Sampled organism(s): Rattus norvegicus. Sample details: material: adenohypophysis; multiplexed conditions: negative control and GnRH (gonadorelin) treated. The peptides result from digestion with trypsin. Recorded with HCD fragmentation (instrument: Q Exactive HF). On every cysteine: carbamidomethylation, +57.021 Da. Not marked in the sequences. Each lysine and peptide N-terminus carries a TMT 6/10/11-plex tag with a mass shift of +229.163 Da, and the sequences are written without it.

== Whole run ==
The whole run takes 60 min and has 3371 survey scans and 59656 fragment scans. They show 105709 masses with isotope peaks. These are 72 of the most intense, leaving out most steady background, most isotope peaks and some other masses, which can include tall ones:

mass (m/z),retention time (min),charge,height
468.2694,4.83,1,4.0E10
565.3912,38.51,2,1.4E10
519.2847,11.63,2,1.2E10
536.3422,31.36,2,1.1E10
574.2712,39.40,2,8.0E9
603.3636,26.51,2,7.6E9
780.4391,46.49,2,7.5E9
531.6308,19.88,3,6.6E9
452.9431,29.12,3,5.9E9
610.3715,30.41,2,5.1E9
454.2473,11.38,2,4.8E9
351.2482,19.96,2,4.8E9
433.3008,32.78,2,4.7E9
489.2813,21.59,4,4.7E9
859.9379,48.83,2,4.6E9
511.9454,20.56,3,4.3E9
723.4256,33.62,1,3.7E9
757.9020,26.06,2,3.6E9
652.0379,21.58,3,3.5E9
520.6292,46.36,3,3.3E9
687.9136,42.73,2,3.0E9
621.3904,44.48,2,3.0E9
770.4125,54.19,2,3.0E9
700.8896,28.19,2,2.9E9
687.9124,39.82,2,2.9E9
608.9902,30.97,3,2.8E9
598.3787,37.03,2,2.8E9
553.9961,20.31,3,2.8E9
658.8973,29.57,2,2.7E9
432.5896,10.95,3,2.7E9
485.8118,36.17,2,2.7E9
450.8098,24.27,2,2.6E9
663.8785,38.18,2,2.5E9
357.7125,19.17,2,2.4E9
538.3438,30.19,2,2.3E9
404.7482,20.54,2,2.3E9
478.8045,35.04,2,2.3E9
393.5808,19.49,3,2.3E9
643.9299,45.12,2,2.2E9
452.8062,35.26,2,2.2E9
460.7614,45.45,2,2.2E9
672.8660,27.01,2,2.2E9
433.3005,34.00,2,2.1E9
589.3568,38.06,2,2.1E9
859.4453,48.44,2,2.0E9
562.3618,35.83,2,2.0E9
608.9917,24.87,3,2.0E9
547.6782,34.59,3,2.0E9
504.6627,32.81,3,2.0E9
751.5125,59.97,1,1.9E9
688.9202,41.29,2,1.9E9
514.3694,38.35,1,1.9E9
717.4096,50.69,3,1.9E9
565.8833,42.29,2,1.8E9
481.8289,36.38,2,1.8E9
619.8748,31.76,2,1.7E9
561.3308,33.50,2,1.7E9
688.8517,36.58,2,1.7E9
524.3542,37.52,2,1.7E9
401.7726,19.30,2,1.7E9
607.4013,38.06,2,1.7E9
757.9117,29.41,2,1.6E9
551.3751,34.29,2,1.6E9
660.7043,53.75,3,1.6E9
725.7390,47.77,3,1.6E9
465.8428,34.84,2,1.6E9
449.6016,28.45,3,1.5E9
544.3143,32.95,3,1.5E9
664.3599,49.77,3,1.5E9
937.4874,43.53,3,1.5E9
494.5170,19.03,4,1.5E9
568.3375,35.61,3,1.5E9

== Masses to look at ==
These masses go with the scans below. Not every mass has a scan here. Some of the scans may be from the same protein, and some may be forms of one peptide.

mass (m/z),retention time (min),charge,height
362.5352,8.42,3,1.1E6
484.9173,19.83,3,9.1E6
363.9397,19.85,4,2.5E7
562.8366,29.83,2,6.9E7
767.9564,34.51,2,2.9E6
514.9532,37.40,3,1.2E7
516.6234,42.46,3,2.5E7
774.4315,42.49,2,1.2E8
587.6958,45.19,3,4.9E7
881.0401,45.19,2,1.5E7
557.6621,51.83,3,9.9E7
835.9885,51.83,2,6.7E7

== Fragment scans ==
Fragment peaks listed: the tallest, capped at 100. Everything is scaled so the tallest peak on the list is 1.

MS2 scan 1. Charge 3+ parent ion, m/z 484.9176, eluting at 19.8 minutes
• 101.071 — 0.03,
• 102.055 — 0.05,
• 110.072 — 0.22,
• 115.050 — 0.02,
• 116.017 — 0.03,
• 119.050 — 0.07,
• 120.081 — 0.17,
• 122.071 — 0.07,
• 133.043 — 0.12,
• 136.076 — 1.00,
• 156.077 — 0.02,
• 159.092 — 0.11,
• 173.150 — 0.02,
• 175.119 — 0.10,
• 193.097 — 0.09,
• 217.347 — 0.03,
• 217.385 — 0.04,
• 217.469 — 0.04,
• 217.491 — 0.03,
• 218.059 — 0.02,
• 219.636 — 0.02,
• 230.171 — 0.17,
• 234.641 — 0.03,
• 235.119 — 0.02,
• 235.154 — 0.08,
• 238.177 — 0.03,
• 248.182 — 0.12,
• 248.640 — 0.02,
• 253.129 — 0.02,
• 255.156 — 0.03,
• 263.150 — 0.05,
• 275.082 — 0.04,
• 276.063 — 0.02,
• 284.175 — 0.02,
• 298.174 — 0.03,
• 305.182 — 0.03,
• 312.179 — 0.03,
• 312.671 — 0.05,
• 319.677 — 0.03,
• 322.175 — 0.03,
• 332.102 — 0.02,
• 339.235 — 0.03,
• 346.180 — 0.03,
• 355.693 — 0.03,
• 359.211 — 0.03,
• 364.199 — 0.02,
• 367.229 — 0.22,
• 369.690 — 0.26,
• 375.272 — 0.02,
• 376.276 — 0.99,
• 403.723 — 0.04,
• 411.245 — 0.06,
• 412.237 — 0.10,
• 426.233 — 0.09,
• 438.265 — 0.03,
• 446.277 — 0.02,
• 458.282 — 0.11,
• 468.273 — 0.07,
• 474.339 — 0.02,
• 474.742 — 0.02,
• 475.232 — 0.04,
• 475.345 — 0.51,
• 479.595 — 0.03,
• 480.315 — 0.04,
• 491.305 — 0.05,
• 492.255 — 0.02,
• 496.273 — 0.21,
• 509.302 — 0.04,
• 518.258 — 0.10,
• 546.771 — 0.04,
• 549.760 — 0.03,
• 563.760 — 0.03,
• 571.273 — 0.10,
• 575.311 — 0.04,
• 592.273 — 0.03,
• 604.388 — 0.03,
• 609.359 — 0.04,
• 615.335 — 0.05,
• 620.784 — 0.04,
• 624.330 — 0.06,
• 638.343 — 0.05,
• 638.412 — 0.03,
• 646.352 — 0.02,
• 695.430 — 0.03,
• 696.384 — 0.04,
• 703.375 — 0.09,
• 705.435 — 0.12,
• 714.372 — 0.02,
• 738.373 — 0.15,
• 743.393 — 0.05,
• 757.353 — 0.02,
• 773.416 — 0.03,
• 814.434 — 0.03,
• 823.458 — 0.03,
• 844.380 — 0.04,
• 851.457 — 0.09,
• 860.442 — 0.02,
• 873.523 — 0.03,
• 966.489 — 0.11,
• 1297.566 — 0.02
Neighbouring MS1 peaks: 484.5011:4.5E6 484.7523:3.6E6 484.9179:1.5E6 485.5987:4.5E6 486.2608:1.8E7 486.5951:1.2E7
Candidate: HLESWCVHR
Confidence: 0.90
From: NADH dehydrogenase [ubiquinone] 1 beta subcomplex subunit 9 (Ndufb9, B5DER0)
Explained peaks: imm(E) = 102.055, imm(H) = 110.072, imm(C(cam)) = 133.043, imm(W) = 159.092, y1 = 175.119, cleaved tag = 230.171, b3++ = 305.182, y2 = 312.179, a1 = 339.235, b1 = 367.229, y3 = 411.245, b2 = 480.315, y4 = 571.273, b3 = 609.359, b4 = 696.384, y5 = 757.353, y6 = 844.380
Looks chimeric with: HEQNIDCGGGYVK (4+), giving y1 = 376.276, y2 = 475.345, b2 = 496.273, b3 = 624.330, y3 = 638.412, y4 = 695.430, b4 = 738.373, b5 = 851.457, b6 = 966.489

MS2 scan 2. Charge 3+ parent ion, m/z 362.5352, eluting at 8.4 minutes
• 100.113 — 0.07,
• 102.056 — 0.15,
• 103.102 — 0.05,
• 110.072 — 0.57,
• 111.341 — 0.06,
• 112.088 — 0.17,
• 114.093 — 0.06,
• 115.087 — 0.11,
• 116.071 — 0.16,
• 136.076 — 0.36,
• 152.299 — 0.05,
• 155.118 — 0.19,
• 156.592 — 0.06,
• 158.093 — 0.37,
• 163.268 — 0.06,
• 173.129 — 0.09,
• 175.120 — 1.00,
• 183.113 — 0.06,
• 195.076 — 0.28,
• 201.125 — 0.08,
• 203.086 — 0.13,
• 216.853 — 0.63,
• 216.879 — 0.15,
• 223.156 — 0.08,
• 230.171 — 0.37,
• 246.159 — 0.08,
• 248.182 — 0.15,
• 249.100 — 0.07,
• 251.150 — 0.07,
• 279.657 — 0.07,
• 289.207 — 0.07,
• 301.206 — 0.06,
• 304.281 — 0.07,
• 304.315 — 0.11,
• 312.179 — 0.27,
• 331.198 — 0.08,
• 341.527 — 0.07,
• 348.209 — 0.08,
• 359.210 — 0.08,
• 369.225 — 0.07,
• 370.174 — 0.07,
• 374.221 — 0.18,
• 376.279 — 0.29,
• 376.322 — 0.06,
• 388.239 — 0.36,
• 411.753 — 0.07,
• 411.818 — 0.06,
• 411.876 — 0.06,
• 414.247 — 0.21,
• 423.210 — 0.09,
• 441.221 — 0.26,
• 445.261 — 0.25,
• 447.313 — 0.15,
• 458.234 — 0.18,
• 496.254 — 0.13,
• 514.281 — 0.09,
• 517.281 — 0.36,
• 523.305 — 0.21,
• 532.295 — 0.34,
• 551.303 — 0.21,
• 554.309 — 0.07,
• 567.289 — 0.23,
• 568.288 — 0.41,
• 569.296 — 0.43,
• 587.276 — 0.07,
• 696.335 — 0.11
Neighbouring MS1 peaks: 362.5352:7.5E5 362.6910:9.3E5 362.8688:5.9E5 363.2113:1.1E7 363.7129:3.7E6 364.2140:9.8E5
Candidate: SGASLEHR
Confidence: 0.98
From: Kinase D-interacting substrate of 220 kDa (Kidins220, Q9EQG6)
Explained peaks: imm(E) = 102.056, imm(H) = 110.072, imm(R-NH3) = 112.088, y2++ = 156.592, y1-NH3 = 158.093, y1 = 175.120, cleaved tag = 230.171, a1 = 289.207, y2 = 312.179, b2 = 374.221, y3-H2O = 423.210, y3 = 441.221, b3 = 445.261, b4-H2O = 514.281, b4 = 532.295, y4 = 554.309

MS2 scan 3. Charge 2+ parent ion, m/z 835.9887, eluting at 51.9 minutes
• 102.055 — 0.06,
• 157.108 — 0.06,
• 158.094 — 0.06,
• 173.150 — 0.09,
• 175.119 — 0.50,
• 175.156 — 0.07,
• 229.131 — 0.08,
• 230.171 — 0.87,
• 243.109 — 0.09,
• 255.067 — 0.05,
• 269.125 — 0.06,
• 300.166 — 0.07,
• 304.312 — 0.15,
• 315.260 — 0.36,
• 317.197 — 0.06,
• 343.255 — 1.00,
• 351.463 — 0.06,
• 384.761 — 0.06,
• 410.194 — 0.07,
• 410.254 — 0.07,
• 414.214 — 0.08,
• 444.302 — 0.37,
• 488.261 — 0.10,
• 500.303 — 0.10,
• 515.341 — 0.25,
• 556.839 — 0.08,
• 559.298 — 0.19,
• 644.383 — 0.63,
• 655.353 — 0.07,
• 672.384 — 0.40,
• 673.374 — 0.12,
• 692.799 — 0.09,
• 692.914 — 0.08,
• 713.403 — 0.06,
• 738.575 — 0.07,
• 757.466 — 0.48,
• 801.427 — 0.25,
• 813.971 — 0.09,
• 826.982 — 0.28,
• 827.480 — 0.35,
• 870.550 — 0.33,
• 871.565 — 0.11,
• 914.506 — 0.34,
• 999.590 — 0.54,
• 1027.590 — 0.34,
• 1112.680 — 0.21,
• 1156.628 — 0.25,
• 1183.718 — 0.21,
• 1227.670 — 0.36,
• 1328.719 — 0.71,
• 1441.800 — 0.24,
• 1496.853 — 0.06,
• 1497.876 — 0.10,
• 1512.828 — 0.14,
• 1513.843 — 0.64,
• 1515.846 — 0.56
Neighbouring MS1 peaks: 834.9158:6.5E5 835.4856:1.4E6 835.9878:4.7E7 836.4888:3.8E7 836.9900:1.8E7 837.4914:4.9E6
Candidate: LTAEILELAGNAAR
Confidence: 0.99
From: Core Histone H2A/H2B/H3 domain-containing protein (A0ABK0LRD2) (or a close relative)
Explained peaks: imm(E) = 102.055, y1-H2O = 157.108, y1-NH3 = 158.094, y1 = 175.119, y2-NH3 = 229.131, cleaved tag = 230.171, AGN internal = 243.109, y3-NH3 = 300.166, a1 = 315.260, y3 = 317.197, b1 = 343.255, y4-NH3 = 414.214, b2 = 444.302, y5 = 488.261, b3 = 515.341, y6 = 559.298, b4 = 644.383, y7-NH3 = 655.353, y7 = 672.384, b5 = 757.466, y8 = 801.427, p-H2O++ = 826.982, p-NH3++ = 827.480, b6 = 870.550, y9 = 914.506, b7 = 999.590, y10 = 1027.590, b8 = 1112.680, y11 = 1156.628, b9 = 1183.718, y12 = 1227.670, y13 = 1328.719, b13 = 1496.853

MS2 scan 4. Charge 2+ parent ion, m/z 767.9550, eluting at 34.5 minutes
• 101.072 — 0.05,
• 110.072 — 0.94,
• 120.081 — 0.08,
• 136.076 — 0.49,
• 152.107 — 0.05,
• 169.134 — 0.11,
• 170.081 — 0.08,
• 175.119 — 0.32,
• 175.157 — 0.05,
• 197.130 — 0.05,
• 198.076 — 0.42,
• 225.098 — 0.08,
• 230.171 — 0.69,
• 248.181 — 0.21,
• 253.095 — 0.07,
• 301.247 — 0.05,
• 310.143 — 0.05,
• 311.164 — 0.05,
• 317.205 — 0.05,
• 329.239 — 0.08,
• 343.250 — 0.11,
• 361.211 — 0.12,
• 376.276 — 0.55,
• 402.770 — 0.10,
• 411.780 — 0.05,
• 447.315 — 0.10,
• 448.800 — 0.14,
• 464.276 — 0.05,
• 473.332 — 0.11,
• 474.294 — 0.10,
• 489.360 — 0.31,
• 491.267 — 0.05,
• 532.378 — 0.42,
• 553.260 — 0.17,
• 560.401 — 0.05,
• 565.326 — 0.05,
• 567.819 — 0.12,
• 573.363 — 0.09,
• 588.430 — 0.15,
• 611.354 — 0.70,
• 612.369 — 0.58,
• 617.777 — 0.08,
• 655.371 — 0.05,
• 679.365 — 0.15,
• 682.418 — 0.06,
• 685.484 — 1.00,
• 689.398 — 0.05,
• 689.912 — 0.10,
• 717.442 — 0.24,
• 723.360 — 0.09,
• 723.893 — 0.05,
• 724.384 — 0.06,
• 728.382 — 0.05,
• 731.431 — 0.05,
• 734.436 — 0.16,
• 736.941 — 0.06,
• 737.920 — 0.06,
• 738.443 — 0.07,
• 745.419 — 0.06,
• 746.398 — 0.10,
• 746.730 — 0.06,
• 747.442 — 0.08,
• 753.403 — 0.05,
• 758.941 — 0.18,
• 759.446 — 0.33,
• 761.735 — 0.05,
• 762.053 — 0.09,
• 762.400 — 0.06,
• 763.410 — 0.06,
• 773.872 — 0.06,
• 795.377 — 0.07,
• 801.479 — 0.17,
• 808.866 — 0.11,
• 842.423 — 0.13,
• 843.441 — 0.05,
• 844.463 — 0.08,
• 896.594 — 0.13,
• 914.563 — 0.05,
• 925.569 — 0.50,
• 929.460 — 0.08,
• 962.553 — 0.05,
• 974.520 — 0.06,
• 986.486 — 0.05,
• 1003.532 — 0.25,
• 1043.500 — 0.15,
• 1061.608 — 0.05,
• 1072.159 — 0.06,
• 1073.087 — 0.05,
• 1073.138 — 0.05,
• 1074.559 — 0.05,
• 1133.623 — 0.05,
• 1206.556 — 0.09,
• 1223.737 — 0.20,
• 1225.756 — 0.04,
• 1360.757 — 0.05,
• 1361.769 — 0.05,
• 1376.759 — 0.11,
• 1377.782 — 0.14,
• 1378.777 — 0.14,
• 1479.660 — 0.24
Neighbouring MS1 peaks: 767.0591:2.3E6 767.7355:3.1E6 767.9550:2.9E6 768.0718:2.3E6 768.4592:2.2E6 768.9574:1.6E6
Candidate: MLVLDSDKR
Confidence: 0.90
From: Mitogen-activated protein kinase 14 (Mapk14, P70618)
Explained peaks: y1 = 175.119, cleaved tag = 230.171, b1 = 361.211, b2 = 474.294, y2 = 532.378, b3 = 573.363, y4 = 734.436, p-NH3++ = 759.446, b5 = 801.479, y6 = 962.553, b7 = 1003.532, y7 = 1061.608

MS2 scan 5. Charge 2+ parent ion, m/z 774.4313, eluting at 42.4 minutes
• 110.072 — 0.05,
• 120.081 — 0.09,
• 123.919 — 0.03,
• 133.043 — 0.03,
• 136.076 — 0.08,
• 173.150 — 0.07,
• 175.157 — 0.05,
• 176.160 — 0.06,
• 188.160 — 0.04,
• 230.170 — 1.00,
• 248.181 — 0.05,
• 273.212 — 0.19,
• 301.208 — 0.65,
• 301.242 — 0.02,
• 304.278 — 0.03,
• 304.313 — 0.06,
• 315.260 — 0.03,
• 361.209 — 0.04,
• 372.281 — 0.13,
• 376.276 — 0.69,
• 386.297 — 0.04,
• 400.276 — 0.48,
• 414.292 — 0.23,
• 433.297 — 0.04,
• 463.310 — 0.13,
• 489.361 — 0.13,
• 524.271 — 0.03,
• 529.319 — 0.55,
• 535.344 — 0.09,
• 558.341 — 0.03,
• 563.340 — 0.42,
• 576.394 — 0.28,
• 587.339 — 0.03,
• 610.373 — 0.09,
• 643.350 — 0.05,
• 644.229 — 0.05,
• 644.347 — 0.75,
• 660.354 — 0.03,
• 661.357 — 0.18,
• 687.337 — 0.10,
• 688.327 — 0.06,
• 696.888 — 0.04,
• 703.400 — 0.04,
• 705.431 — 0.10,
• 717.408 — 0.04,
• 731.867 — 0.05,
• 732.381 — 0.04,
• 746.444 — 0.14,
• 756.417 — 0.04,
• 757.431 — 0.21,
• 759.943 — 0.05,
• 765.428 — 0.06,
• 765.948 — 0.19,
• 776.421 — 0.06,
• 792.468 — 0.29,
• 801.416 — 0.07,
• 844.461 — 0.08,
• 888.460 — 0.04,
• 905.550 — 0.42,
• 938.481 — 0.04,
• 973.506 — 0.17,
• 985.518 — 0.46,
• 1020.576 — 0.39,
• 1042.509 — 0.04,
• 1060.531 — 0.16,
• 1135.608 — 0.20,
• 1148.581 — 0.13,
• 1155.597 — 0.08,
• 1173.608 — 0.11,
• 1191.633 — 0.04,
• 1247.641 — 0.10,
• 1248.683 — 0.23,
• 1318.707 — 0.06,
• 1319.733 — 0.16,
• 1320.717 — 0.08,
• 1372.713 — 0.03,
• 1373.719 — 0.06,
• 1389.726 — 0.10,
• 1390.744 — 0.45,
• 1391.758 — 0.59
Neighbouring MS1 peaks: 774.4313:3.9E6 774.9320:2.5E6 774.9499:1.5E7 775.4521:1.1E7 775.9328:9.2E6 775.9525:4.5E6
Candidate: AVYPDYFSK
Confidence: 0.99
From: NADH dehydrogenase [ubiquinone] 1 beta subcomplex subunit 9 (Ndufb9, B5DER0)
Explained peaks: imm(F) = 120.081, imm(Y) = 136.076, cleaved tag = 230.170, a1 = 273.212, b1 = 301.208, a2 = 372.281, y1 = 376.276, b2 = 400.276, y2 = 463.310, a3 = 535.344, b3 = 563.340, y3 = 610.373, y4-NH3 = 756.417, p-H2O++ = 765.428, y5 = 888.460, b6 = 938.481, y6 = 985.518, y7 = 1148.581, y8 = 1247.641
Looks chimeric with: ALDDISESIK (2+), giving b2 = 414.292, y2 = 489.361, b3 = 529.319, y3 = 576.394, b4 = 644.347, y4 = 705.431, b5 = 757.431, y5 = 792.468, b6 = 844.461, y6 = 905.550, b7 = 973.506, y7 = 1020.576, b8 = 1060.531, y8 = 1135.608, y9 = 1248.683

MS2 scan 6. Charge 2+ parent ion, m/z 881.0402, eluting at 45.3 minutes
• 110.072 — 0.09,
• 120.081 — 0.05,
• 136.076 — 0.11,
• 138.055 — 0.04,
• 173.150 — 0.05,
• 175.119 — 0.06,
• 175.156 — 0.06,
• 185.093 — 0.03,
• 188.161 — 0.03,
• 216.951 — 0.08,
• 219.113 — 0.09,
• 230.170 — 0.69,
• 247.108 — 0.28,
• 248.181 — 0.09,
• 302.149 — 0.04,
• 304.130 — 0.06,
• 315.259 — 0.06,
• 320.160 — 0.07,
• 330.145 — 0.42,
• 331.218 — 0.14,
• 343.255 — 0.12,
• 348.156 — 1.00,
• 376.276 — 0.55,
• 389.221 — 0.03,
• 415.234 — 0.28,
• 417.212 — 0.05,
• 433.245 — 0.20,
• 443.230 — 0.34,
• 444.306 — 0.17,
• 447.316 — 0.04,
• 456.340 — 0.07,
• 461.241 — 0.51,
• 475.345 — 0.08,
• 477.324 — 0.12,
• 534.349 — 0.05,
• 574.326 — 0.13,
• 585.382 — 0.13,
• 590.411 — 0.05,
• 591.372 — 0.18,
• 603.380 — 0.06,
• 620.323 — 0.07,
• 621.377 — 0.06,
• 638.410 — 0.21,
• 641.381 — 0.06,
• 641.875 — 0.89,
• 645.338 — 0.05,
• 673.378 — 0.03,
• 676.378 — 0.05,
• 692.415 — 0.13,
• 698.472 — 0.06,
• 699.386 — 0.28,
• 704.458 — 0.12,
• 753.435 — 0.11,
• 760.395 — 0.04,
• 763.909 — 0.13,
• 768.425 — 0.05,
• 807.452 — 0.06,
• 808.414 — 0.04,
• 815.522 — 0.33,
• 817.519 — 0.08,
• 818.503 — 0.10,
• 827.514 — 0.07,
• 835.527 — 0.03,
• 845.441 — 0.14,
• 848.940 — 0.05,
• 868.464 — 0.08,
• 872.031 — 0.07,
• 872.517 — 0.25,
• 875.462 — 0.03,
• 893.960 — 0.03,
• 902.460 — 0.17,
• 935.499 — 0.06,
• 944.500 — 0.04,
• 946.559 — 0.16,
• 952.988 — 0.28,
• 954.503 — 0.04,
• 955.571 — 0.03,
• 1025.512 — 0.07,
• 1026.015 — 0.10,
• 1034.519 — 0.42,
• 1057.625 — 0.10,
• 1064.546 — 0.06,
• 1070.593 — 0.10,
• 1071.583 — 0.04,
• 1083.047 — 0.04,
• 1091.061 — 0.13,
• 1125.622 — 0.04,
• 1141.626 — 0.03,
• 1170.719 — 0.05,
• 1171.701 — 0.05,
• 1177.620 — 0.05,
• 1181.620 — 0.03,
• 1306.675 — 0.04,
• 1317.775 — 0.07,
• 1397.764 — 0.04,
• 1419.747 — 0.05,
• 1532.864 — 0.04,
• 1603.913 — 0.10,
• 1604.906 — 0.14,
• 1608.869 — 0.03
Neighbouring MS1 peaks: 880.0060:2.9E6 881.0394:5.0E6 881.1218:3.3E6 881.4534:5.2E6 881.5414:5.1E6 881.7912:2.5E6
Candidate: TIFINQPQLTK
Confidence: 0.99
From: Phospholipid-transporting ATPase (Atp8a1, A6JDA0)
Explained peaks: imm(F) = 120.081, cleaved tag = 230.170, b1 = 331.218, y1 = 376.276, b2 = 444.306, y2 = 477.324, y3 = 590.411, b3 = 591.372, b4 = 704.458, y5 = 815.522, b5 = 818.503, p-H2O++ = 872.031, p-NH3++ = 872.517, b6 = 946.559, y7 = 1057.625, y8 = 1170.719, y9 = 1317.775

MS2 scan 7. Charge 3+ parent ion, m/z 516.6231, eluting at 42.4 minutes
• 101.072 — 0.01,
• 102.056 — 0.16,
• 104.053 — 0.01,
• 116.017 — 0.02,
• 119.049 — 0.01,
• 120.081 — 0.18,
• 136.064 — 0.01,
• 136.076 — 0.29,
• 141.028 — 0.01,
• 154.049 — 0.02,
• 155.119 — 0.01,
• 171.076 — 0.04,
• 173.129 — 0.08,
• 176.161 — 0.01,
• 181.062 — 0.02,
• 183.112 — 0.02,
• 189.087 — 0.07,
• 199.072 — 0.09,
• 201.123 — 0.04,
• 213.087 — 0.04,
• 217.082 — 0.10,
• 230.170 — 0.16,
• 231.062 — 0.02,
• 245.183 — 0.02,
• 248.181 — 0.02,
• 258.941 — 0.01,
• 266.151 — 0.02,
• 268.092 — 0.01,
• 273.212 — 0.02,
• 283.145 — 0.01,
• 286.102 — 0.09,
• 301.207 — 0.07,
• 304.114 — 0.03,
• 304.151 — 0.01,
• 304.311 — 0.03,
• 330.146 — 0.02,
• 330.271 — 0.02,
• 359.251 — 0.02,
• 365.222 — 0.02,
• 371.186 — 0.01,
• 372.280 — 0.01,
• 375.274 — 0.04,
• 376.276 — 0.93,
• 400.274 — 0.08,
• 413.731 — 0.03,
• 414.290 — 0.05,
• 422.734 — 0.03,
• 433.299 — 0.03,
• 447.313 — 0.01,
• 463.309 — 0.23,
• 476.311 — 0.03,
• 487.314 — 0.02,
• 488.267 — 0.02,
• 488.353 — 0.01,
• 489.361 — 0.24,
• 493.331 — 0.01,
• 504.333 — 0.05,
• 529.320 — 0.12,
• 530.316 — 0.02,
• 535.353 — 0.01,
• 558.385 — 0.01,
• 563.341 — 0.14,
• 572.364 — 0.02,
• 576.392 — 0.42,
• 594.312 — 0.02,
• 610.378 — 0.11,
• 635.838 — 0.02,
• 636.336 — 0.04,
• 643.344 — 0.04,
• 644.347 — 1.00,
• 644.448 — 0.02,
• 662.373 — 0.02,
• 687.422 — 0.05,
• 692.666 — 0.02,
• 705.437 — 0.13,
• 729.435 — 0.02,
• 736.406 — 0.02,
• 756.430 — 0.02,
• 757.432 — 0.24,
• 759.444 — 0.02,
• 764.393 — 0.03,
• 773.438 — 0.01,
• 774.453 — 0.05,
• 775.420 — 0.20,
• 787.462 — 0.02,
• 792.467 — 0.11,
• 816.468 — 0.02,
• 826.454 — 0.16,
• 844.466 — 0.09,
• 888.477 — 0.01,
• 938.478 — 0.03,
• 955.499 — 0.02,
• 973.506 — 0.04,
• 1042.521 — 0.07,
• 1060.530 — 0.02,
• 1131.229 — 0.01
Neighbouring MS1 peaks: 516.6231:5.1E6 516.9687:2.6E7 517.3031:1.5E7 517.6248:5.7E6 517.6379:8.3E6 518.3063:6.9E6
The same neutral mass as scan 5, at another charge and at about the same time. Recurring here: scan 5's b1, b2, b3, b6, y1, y2, y3 and y5.
Candidate: AVYPDYFSK
Confidence: 0.99
From: NADH dehydrogenase [ubiquinone] 1 beta subcomplex subunit 9 (Ndufb9, B5DER0)
Explained peaks: imm(F) = 120.081, imm(Y) = 136.076, cleaved tag = 230.170, a1 = 273.212, b1 = 301.207, y1-NH3 = 359.251, a2 = 372.280, y1 = 376.276, b2 = 400.274, y2 = 463.309, a3 = 535.353, b3 = 563.341, y3 = 610.378, y4 = 773.438, b5 = 775.420, y5 = 888.477, b6 = 938.478
Looks chimeric with: ALDDISESIK (3+), giving b2 = 414.290, y2 = 489.361, b3 = 529.320, y3 = 576.392, b4 = 644.347, y4 = 705.437, b5 = 757.432, y5 = 792.467, b6 = 844.466, b7 = 973.506, b8 = 1060.530

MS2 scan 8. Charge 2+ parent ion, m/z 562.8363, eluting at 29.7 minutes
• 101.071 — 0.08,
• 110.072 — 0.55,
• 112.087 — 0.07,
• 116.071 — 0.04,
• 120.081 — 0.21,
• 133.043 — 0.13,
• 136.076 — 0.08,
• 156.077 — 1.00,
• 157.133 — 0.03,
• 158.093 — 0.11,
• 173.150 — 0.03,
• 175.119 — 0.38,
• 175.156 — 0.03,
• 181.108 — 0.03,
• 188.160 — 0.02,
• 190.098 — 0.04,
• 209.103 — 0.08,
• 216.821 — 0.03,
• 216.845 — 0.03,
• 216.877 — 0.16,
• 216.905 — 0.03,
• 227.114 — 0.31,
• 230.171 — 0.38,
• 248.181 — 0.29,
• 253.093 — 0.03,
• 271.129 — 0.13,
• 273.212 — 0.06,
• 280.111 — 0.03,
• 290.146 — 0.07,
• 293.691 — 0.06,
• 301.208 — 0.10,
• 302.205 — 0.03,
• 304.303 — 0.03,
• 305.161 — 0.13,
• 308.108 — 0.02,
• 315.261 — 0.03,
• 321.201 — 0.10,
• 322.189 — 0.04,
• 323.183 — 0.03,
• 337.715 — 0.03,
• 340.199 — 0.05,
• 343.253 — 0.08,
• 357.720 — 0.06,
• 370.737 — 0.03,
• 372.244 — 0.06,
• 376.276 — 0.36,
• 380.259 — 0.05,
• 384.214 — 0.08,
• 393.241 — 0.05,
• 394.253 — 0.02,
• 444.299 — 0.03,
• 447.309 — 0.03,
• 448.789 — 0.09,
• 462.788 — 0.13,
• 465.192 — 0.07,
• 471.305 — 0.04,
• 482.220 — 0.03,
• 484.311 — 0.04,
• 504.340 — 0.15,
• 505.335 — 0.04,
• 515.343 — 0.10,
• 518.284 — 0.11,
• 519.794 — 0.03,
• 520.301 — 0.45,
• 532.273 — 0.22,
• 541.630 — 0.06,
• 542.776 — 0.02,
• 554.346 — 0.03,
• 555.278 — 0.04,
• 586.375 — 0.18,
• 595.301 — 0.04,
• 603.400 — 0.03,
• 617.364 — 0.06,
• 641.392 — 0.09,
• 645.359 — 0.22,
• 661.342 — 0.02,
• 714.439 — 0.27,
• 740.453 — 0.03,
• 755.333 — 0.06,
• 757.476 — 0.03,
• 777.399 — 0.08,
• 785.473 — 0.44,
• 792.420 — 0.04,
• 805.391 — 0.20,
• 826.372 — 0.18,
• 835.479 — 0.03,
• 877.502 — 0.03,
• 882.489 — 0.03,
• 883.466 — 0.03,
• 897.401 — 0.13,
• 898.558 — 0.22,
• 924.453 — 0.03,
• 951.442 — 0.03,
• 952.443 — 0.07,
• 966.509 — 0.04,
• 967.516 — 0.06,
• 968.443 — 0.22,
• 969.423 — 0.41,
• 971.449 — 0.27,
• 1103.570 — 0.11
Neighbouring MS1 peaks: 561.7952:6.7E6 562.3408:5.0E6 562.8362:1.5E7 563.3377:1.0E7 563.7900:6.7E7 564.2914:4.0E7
Candidate: ITAAQALAH
Confidence: 0.90
Next best: LTAAQALAH (0.05)
Leucine and isoleucine cannot be told apart here.
From: Mitogen-activated protein kinase 14 (Mapk14, P70618) (or a close relative)
Explained peaks for the first candidate: imm(Q) = 101.071, imm(H) = 110.072, y1 = 156.077, y2-H2O = 209.103, y2 = 227.114, cleaved tag = 230.171, a1 = 315.261, y3-H2O = 322.189, y3 = 340.199, b1 = 343.253, b2 = 444.299, b3 = 515.343, b4 = 586.375, b5 = 714.439, a6 = 757.476, b6 = 785.473, b7 = 898.558

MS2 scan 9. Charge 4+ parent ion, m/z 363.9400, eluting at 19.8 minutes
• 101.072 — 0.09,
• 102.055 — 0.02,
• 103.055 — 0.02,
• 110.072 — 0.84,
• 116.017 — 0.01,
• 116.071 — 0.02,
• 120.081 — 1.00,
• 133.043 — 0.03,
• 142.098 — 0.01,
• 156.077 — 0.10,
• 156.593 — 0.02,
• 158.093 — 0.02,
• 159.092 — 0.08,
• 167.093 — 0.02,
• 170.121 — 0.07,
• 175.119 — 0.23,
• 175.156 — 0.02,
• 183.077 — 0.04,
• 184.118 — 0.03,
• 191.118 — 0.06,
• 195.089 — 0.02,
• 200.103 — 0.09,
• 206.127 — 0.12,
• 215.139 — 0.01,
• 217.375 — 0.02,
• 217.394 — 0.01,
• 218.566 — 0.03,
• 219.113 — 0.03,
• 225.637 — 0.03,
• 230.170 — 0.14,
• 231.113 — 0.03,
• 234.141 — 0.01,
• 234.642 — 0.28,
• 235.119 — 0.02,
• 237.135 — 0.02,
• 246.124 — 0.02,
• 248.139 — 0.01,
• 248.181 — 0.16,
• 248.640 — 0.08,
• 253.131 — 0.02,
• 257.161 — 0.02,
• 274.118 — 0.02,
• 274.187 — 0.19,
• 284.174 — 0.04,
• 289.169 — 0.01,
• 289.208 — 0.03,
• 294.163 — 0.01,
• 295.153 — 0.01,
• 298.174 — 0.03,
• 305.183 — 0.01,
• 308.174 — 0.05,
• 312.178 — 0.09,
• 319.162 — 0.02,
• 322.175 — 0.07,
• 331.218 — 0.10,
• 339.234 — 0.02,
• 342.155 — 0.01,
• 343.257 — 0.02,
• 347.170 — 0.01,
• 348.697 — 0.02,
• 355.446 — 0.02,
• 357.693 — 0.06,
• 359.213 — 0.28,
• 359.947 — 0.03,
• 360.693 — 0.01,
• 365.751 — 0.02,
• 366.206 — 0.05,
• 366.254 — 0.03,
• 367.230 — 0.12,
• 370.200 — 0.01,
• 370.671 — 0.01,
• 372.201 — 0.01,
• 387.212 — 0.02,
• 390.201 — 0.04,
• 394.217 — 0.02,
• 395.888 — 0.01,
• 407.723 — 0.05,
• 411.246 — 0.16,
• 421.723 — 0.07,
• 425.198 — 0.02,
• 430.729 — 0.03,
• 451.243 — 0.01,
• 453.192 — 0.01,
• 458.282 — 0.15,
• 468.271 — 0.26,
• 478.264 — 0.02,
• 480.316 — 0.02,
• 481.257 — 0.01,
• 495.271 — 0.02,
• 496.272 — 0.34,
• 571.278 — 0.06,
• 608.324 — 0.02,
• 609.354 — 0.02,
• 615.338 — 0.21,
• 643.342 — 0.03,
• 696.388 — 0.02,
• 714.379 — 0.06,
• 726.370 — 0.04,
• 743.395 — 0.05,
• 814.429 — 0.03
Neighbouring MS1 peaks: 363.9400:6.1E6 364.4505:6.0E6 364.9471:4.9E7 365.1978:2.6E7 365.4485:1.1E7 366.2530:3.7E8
Same neutral mass as scan 1, at another charge and at about the same time. Recurring here: that scan's b2, b3, b3++, b4, y1, y2, y3 and y4.
Candidate: HLESWCVHR
Confidence: 0.99
From: NADH dehydrogenase [ubiquinone] 1 beta subcomplex subunit 9 (Ndufb9, B5DER0)
Explained peaks: imm(E) = 102.055, imm(H) = 110.072, imm(C(cam)) = 133.043, y2++ = 156.593, y1-NH3 = 158.093, imm(W) = 159.092, y1 = 175.119, b1++ = 184.118, y3++ = 206.127, cleaved tag = 230.170, y2-NH3 = 295.153, b3++ = 305.183, y2 = 312.178, a1 = 339.234, b4++ = 348.697, b1 = 367.230, y5-NH3++ = 370.671, y3-NH3 = 394.217, y3 = 411.246, b2 = 480.316, y4 = 571.278, b3 = 609.354, b4 = 696.388

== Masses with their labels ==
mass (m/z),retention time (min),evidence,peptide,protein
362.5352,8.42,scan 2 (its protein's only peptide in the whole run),SGASLEHR,Kidins220 (rests on one peptide)
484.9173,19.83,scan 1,HLESWCVHR,Ndufb9
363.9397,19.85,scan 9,HLESWCVHR,Ndufb9
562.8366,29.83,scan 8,ITAAQALAH,Mapk14 (or a close relative)
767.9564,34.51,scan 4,MLVLDSDKR,Mapk14
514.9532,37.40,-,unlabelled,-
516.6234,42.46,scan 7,AVYPDYFSK,Ndufb9
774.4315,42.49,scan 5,AVYPDYFSK,Ndufb9
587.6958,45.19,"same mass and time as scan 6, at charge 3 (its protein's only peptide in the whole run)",TIFINQPQLTK,Atp8a1 (rests on one peptide)
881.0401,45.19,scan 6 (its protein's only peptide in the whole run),TIFINQPQLTK,Atp8a1 (rests on one peptide)
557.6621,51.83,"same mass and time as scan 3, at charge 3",LTAEILELAGNAAR,Core Histone H2A/H2B/H3 domain-containing protein (A0ABK0LRD2) (or a close relative)
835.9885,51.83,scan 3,LTAEILELAGNAAR,Core Histone H2A/H2B/H3 domain-containing protein (A0ABK0LRD2) (or a close relative)

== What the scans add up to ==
- Scans 1, 5, 7 and 9: 2 peptides of NADH dehydrogenase [ubiquinone] 1 beta subcomplex subunit 9 (Ndufb9, B5DER0). These scans cover residues 26-34 and 113-121 of its 179 residues.
- Scans 4 and 8: 2 peptides of Mitogen-activated protein kinase 14 (Mapk14, P70618). These scans cover residues 288-305 of its 360 residues. 1 of the peptides could also come from a close relative.